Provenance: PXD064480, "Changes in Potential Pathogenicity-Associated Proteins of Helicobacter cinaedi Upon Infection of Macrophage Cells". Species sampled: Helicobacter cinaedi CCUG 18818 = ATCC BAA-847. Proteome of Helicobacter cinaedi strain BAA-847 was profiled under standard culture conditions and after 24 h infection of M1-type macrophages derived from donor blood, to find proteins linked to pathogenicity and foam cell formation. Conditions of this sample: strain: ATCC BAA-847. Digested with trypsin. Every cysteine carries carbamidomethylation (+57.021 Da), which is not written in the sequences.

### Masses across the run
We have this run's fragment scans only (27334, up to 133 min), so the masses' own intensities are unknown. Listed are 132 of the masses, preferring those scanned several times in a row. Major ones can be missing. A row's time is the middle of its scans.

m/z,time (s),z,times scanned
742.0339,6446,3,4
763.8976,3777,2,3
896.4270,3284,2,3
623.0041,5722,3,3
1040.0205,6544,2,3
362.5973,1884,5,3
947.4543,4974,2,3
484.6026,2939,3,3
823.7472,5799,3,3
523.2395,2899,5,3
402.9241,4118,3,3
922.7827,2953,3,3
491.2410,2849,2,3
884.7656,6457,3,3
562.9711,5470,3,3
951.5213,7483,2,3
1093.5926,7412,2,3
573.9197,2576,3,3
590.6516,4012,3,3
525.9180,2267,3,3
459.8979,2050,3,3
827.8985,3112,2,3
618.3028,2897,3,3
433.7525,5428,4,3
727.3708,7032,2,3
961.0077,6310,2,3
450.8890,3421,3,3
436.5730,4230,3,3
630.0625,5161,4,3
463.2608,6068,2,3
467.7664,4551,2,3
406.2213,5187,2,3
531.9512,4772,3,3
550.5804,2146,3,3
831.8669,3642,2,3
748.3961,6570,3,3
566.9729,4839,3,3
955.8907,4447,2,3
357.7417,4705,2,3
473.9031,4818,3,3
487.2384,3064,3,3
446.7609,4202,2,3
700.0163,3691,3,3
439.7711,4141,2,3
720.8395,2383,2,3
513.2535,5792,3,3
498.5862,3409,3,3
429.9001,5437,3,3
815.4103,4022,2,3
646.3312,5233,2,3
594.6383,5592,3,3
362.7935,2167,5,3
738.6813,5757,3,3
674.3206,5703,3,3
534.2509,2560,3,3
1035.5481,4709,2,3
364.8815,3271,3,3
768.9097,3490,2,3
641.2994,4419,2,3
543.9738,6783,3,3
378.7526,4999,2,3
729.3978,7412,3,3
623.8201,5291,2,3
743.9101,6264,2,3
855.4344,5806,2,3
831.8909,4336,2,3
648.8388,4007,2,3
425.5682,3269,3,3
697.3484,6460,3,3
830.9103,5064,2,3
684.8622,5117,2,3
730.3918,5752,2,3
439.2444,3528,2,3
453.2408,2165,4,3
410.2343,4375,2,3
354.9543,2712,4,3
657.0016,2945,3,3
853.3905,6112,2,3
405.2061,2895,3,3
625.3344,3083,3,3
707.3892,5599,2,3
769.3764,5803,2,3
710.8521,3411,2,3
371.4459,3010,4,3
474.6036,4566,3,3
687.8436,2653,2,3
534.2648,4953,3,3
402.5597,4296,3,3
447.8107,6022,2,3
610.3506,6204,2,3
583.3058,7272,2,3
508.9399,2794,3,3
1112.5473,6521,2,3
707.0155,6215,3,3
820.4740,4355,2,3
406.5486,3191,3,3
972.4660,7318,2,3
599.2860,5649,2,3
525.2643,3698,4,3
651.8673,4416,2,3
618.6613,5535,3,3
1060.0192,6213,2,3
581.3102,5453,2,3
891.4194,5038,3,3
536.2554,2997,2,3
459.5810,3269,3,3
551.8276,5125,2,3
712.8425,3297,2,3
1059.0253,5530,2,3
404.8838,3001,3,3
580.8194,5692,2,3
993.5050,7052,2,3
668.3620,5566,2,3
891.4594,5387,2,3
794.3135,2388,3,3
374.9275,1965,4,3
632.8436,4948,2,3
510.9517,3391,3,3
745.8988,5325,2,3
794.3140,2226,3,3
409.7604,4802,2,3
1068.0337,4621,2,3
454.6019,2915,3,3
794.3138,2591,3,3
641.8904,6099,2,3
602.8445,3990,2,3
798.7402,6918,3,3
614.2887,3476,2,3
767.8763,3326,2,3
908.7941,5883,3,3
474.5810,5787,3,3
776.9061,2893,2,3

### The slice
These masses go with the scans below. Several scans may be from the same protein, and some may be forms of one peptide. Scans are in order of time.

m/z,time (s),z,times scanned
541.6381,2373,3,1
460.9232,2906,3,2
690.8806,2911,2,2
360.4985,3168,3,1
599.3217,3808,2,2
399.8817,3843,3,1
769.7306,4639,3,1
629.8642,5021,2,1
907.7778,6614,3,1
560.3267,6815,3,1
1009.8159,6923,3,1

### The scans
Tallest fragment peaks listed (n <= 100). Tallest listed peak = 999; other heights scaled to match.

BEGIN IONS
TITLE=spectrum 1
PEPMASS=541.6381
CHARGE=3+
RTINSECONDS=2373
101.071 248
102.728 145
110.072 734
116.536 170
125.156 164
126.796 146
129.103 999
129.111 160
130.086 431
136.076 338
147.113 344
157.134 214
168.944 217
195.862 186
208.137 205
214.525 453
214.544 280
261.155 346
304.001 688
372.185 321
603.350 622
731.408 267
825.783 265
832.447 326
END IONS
Peaks accounted for: Imm-Q = 101.071, Imm-H = 110.072, y1-18 = 129.103, y1-17 = 130.086, y1 = 147.113, y2 = 261.155, y3-17 = 372.185, y5 = 603.350, y6 = 731.408, y7 = 832.447
Peptide call: NKHLAINTQTLQNK - 0.90
From: Alpha-1,3-fucosyl transferase (HCCG_01405, A0ABN0BBT3)

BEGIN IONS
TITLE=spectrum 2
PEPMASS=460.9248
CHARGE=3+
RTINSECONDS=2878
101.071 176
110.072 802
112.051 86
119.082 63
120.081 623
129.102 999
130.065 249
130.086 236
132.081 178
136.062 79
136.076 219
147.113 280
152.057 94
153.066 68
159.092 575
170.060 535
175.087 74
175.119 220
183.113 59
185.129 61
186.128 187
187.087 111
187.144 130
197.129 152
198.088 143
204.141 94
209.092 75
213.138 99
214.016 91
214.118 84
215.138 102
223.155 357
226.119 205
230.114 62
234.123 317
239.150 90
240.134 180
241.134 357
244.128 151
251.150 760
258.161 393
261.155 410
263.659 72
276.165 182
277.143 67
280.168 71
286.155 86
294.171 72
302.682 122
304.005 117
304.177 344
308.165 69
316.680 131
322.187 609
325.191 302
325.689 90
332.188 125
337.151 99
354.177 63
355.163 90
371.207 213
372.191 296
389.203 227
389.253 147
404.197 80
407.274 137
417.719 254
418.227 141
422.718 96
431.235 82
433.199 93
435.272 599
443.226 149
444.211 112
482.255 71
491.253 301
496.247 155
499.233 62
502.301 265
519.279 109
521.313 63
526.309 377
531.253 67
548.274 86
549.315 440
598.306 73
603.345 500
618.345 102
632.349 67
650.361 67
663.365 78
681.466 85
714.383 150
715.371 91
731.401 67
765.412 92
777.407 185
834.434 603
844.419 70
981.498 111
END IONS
Compared with scan 1, this peptide measures about 242.14 Da lighter. Recurring here: that scan's y1, y2, y5 and y6.
Peaks accounted for: Imm-Q = 101.071, Imm-H = 110.072, y1-18 = 129.102, y1-17 = 130.086, y1 = 147.113, a2 = 223.155, y2-17 = 244.128, b2 = 251.150, y2 = 261.155, b3-18 = 304.177, b6-18^2 = 316.680, b3 = 322.187, b6^2 = 325.689, y3-17 = 372.191, a4 = 407.274, b8-18^2 = 431.235, b4 = 435.272, y4 = 502.301, b5 = 549.315, y5 = 603.345, b6-18 = 632.349, b6 = 650.361, y6-17 = 714.383, y6 = 731.401
Peptide call: HLAINTQTLQNK - 0.99
From: Alpha-1,3-fucosyl transferase (HCCG_01405, A0ABN0BBT3)

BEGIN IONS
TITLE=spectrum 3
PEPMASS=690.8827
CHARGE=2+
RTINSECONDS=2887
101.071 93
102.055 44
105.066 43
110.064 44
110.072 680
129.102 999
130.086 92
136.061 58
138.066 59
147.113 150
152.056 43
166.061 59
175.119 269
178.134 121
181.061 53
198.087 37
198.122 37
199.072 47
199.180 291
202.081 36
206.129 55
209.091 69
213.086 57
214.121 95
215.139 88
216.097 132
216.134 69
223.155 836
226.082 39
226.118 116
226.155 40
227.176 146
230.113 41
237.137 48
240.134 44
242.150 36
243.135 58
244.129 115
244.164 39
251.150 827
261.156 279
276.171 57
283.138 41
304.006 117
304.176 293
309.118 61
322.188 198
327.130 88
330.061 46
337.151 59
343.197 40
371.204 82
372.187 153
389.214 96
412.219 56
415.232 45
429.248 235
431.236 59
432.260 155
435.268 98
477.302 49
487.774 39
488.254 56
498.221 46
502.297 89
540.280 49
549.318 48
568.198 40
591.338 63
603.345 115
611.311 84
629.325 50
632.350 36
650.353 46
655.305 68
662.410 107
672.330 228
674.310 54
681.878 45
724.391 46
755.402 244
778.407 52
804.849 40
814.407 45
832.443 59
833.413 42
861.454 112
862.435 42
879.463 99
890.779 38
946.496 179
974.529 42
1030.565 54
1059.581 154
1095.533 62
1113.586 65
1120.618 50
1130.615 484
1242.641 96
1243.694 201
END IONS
Same neutral mass as scan 2, in a different charge state and at about the same time. Shared peaks include that scan's b3, b4, b5, b6, y1, y2, y4 and y5.
Peaks accounted for: Imm-Q = 101.071, Imm-H = 110.072, y1-18 = 129.102, y1-17 = 130.086, y1 = 147.113, NT-18 internal = 198.087, TL internal = 215.139, NT internal = 216.097, a2 = 223.155, TQ internal = 230.113, LQ internal = 242.150, y2-17 = 244.129, b2 = 251.150, y2 = 261.156, b3-18 = 304.176, b3 = 322.188, QTL internal = 343.197, y3-18 = 371.204, y3-17 = 372.187, y3 = 389.214, b8-18^2 = 431.236, b4 = 435.268, b9-18^2 = 487.774, y4 = 502.297, b5 = 549.318, y5 = 603.345, b6-18 = 632.350, b6 = 650.353, p-18^2 = 681.878, b7 = 778.407, y7 = 832.443, b8-18 = 861.454, b8-17 = 862.435, b8 = 879.463, y8 = 946.496, b9-18 = 974.529, y9 = 1059.581, y10-17 = 1113.586, b10 = 1120.618, y10 = 1130.615, y11 = 1243.694
Peptide call: HLAINTQTLQNK - 0.99
From: Alpha-1,3-fucosyl transferase (HCCG_01405, A0ABN0BBT3)
Another precursor seems to contribute: ILESQADSNNTESKPDFKPTQPANK (4+), giving b2 = 227.176, y4 = 429.248, y7 = 755.402, y9 = 1030.565, y11 = 1242.641

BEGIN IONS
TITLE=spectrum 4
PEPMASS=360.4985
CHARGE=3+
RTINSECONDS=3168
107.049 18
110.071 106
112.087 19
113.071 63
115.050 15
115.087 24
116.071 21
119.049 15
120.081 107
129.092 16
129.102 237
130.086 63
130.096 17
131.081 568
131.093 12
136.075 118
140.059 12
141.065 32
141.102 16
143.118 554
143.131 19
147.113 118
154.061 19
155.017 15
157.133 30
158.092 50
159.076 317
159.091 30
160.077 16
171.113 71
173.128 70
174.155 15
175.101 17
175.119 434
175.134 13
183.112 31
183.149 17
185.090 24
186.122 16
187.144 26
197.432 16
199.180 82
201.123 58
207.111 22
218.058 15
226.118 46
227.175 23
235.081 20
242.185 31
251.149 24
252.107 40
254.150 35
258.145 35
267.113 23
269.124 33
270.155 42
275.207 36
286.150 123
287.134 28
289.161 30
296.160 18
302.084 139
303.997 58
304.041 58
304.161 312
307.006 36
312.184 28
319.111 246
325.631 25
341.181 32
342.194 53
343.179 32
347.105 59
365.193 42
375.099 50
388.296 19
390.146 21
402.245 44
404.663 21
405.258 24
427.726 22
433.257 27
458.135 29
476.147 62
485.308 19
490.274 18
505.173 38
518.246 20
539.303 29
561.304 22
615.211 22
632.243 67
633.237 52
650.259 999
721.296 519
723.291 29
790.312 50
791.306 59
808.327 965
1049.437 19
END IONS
Peaks accounted for: no assignments
Peptide call: no peptide assigned

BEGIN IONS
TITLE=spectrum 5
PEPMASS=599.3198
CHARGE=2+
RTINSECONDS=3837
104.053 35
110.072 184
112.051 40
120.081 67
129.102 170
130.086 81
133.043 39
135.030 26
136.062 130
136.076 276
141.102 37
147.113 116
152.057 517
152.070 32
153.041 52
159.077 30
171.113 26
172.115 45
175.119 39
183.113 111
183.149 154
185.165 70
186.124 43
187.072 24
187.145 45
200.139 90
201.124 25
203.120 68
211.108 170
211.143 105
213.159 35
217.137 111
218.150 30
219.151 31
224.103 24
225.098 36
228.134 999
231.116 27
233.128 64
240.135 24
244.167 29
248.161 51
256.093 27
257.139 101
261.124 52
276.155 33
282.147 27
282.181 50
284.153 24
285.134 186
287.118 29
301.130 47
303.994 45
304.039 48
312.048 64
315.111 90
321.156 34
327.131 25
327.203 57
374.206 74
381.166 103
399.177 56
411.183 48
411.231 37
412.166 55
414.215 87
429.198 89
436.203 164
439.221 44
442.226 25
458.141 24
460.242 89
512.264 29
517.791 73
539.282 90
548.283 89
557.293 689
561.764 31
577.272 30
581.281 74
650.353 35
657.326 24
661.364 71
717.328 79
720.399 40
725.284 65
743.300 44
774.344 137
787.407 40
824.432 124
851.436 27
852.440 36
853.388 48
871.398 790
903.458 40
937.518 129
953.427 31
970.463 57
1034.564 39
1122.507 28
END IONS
Peaks accounted for: Imm-H = 110.072, y1-18 = 129.102, y1-17 = 130.086, Imm-Y = 136.076, y1 = 147.113, a2 = 233.128, y2 = 248.161, b2 = 261.124, b3 = 374.206, y3 = 411.231, y8^2 = 517.791, y4 = 548.283, b5 = 650.353, y5 = 661.364, b6 = 787.407, y6 = 824.432, y7 = 937.518, y8 = 1034.564
Peptide call: YPLYLHYTK - 0.99
From: Alpha-1,3-fucosyl transferase (HCCG_01405, A0ABN0BBT3)

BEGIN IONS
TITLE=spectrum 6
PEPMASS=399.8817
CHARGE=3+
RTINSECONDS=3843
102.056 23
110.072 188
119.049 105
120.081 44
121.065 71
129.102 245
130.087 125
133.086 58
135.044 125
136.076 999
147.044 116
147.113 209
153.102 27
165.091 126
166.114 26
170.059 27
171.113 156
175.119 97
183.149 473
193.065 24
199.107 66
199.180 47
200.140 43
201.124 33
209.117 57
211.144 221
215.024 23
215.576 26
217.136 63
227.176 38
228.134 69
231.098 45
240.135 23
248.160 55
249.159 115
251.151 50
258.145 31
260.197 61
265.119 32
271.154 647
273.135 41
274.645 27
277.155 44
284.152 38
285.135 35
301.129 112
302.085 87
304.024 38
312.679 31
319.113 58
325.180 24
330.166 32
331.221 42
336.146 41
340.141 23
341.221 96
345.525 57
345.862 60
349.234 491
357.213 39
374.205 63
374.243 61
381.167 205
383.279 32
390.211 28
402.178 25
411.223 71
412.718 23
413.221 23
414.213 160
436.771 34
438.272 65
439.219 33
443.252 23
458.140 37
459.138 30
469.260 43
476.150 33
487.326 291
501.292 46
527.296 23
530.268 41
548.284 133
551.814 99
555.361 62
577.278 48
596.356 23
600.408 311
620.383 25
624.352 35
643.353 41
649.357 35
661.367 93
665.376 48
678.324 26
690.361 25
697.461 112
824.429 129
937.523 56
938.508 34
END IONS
The same neutral mass as scan 5, at another charge and at about the same time. Recurring here: scan 5's b3, y1, y2, y3, y4, y5, y6 and y7.
Peaks accounted for: Imm-H = 110.072, y1-18 = 129.102, y1-17 = 130.087, Imm-Y = 136.076, y1 = 147.113, y2 = 248.160, y4^2 = 274.645, y8^3 = 345.525, y8^3 M+1 = 345.862, b3 = 374.205, HYT internal = 402.178, y3 = 411.223, y6^2 = 412.718, y6^2 M+1 = 413.221, YLH internal = 414.213, y7^2 = 469.260, LYLH internal = 527.296, y4-18 = 530.268, y4 = 548.284, YLHY internal = 577.278, PLYLH internal = 624.352, y5-18 = 643.353, y5 = 661.367, y6 = 824.429, y7 = 937.523
Peptide call: YPLYLHYTK - 0.99
From: Alpha-1,3-fucosyl transferase (HCCG_01405, A0ABN0BBT3)

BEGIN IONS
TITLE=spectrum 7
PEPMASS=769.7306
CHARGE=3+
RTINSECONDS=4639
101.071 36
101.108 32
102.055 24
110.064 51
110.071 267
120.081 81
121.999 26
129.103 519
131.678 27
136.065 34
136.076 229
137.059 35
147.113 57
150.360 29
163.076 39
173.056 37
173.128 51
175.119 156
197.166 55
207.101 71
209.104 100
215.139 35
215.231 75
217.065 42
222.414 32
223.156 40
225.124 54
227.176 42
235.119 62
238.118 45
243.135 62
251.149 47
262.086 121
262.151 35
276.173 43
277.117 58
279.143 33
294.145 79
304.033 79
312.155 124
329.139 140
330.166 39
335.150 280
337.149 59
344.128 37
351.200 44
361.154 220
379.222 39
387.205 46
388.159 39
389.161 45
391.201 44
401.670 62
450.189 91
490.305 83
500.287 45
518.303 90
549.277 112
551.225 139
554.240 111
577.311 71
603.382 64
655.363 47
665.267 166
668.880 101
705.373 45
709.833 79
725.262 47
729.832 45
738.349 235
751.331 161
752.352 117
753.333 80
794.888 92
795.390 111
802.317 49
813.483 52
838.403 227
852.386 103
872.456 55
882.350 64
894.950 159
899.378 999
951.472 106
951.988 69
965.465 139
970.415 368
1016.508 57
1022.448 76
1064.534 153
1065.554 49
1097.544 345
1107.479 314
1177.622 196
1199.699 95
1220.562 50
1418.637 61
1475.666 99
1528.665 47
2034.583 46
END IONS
Peaks accounted for: no assignments
Peptide call: no peptide assigned

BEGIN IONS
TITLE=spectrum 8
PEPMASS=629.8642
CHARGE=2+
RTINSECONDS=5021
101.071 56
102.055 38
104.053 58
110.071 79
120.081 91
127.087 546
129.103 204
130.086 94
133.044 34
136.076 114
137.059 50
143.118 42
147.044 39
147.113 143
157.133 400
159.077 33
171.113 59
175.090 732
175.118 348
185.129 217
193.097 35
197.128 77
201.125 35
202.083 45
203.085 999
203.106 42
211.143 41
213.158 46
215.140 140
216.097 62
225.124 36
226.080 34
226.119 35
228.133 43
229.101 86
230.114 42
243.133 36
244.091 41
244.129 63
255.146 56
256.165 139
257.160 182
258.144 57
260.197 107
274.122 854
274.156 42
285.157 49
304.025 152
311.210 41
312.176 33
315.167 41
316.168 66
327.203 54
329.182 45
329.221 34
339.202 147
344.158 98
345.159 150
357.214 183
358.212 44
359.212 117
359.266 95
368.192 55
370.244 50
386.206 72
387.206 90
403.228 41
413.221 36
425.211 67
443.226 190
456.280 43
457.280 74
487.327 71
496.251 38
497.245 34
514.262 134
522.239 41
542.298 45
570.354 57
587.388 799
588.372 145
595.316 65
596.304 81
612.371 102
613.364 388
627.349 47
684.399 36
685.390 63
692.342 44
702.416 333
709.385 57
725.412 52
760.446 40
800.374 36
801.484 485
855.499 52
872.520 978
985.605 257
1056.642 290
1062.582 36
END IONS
Peaks accounted for: Imm-Q = 101.071, Imm-M = 104.053, y1-18 = 129.103, y1-17 = 130.086, AV-28 internal = 143.118, y1 = 147.113, AI-28 internal = 157.133, AV internal = 171.113, a2 = 175.090, AI internal = 185.129, b2 = 203.085, VL internal = 213.158, NT internal = 216.097, QV internal = 228.133, TQ internal = 230.114, AIA internal = 256.165, y2 = 260.197, b3 = 274.122, AVN internal = 285.157, VNT internal = 315.167, MAI internal = 316.168, TQV internal = 329.182, NTQ internal = 344.158, a4 = 359.212, y3 = 359.266, AVNT internal = 386.206, b4 = 387.206, VNTQ internal = 443.226, y4 = 487.327, y5 = 588.372, y6-18 = 684.399, y6-17 = 685.390, y6 = 702.416, y7 = 801.484, y8-17 = 855.499, y8 = 872.520, y9 = 985.605, y10 = 1056.642
Peptide call: AMAIAVNTQVLK - 0.99
From: Thiamine biosynthesis protein ThiS (thiS, A0ABN0BDT8)

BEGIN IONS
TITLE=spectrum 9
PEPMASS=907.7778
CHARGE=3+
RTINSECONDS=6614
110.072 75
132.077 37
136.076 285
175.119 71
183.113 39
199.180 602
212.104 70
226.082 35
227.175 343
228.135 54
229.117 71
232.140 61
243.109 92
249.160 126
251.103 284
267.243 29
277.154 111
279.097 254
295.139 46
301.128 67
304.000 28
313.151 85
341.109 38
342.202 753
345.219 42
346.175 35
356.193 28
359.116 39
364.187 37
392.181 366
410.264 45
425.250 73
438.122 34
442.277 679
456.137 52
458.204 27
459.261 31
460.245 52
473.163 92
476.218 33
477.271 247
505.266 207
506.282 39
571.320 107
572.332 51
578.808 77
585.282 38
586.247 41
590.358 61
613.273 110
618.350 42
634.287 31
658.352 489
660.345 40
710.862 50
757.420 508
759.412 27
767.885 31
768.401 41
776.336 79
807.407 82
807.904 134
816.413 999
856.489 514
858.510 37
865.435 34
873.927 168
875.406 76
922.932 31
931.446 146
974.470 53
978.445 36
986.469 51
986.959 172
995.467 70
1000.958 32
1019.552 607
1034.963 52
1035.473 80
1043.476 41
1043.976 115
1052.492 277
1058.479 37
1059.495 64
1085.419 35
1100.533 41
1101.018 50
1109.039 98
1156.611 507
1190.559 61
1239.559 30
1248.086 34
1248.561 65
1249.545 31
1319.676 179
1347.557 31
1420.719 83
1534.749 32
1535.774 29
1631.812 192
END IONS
Peaks accounted for: no assignments
Peptide call: unassigned

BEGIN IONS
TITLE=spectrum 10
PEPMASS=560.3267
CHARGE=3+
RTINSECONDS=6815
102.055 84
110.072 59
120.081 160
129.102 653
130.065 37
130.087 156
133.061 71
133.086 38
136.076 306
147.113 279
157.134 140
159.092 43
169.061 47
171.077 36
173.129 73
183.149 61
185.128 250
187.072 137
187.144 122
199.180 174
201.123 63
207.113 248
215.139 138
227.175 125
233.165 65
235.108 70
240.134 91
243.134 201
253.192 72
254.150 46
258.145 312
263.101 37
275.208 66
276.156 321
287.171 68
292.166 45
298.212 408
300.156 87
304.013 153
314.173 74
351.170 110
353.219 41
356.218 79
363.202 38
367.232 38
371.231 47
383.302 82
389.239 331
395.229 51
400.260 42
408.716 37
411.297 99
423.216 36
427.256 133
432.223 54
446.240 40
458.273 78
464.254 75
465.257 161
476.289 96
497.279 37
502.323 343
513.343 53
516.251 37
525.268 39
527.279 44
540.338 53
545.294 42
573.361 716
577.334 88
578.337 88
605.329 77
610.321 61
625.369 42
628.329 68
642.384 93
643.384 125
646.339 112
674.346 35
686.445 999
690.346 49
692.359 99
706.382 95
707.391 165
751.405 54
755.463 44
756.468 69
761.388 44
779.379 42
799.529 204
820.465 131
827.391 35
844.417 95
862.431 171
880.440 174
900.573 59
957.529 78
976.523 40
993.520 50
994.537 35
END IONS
Peaks accounted for: Imm-E = 102.055, y1-18 = 129.102, y1-17 = 130.087, Imm-Y = 136.076, y1 = 147.113, LA-28 internal = 157.134, LA internal = 185.128, TI-28 internal = 187.144, IL-28 internal = 199.180, a2 = 207.113, TI internal = 215.139, IL internal = 227.175, b2 = 235.108, LE internal = 243.134, y2-18 = 258.145, y2 = 276.156, YK internal = 292.166, ILA internal = 298.212, LLE internal = 356.218, b3 = 363.202, y3-18 = 371.231, y3 = 389.239, ILAL internal = 411.297, ALLE internal = 427.256, b4-18 = 458.273, b4 = 476.289, y4 = 502.323, b10-17^2 = 545.294, y5 = 573.361, b5 = 605.329, b6-18 = 674.346, y6 = 686.445, b6 = 692.359, b7-18 = 761.388, y7 = 799.529, b8-18 = 862.431, b8 = 880.440, y8 = 900.573, b9 = 993.520
Peptide call: AYKLESSTILALLEK - 0.99
From: Thiamine biosynthesis protein ThiS (thiS, A0ABN0BDT8)
Another precursor seems to contribute: EGLLELLGM[+15.9949]K (2+), giving b2 = 187.072, b3 = 300.156, y3 = 351.170, y4 = 464.254, y5 = 577.334, y6 = 706.382

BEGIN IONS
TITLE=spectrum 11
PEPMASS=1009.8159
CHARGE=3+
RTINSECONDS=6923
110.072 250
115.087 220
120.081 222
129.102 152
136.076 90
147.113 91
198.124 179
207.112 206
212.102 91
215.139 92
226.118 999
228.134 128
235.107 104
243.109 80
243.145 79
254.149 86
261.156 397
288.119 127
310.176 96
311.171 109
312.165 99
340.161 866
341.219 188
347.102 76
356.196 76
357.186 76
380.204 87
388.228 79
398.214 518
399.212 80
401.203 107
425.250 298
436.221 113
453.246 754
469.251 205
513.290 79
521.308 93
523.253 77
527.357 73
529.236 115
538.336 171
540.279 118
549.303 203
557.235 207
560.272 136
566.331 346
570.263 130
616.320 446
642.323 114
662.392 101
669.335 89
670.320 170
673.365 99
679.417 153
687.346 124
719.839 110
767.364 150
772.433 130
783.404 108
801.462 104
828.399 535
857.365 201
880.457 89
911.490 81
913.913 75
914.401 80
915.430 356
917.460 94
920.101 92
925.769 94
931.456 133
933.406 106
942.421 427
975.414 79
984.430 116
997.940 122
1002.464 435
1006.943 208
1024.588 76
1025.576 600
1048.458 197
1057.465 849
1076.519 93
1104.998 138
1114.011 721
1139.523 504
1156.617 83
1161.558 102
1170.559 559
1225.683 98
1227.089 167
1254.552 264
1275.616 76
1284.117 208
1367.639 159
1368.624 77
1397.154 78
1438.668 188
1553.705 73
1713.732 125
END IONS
Peaks accounted for: no assignments
Peptide call: no peptide assigned

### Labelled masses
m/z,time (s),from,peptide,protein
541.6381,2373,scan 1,NKHLAINTQTLQNK,"Alpha-1,3-fucosyl transferase (A0ABN0BBT3)"
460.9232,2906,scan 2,HLAINTQTLQNK,"Alpha-1,3-fucosyl transferase (A0ABN0BBT3)"
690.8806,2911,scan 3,HLAINTQTLQNK,"Alpha-1,3-fucosyl transferase (A0ABN0BBT3)"
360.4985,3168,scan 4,no label,-
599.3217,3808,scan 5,YPLYLHYTK,"Alpha-1,3-fucosyl transferase (A0ABN0BBT3)"
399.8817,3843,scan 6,YPLYLHYTK,"Alpha-1,3-fucosyl transferase (A0ABN0BBT3)"
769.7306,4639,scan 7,no label,-
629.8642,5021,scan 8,AMAIAVNTQVLK,thiS
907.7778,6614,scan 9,no label,-
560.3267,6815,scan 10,AYKLESSTILALLEK,thiS
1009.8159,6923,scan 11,no label,-

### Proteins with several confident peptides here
- Scans 1, 2, 3, 5 and 6: 3 peptides of Alpha-1,3-fucosyl transferase (HCCG_01405, A0ABN0BBT3). These scans cover residues 88-96 and 103-116 of its 334 residues.
- Scans 8 and 10: 2 peptides of Thiamine biosynthesis protein ThiS (thiS, A0ABN0BDT8). These scans cover residues 11-25 and 32-43 of its 67 residues.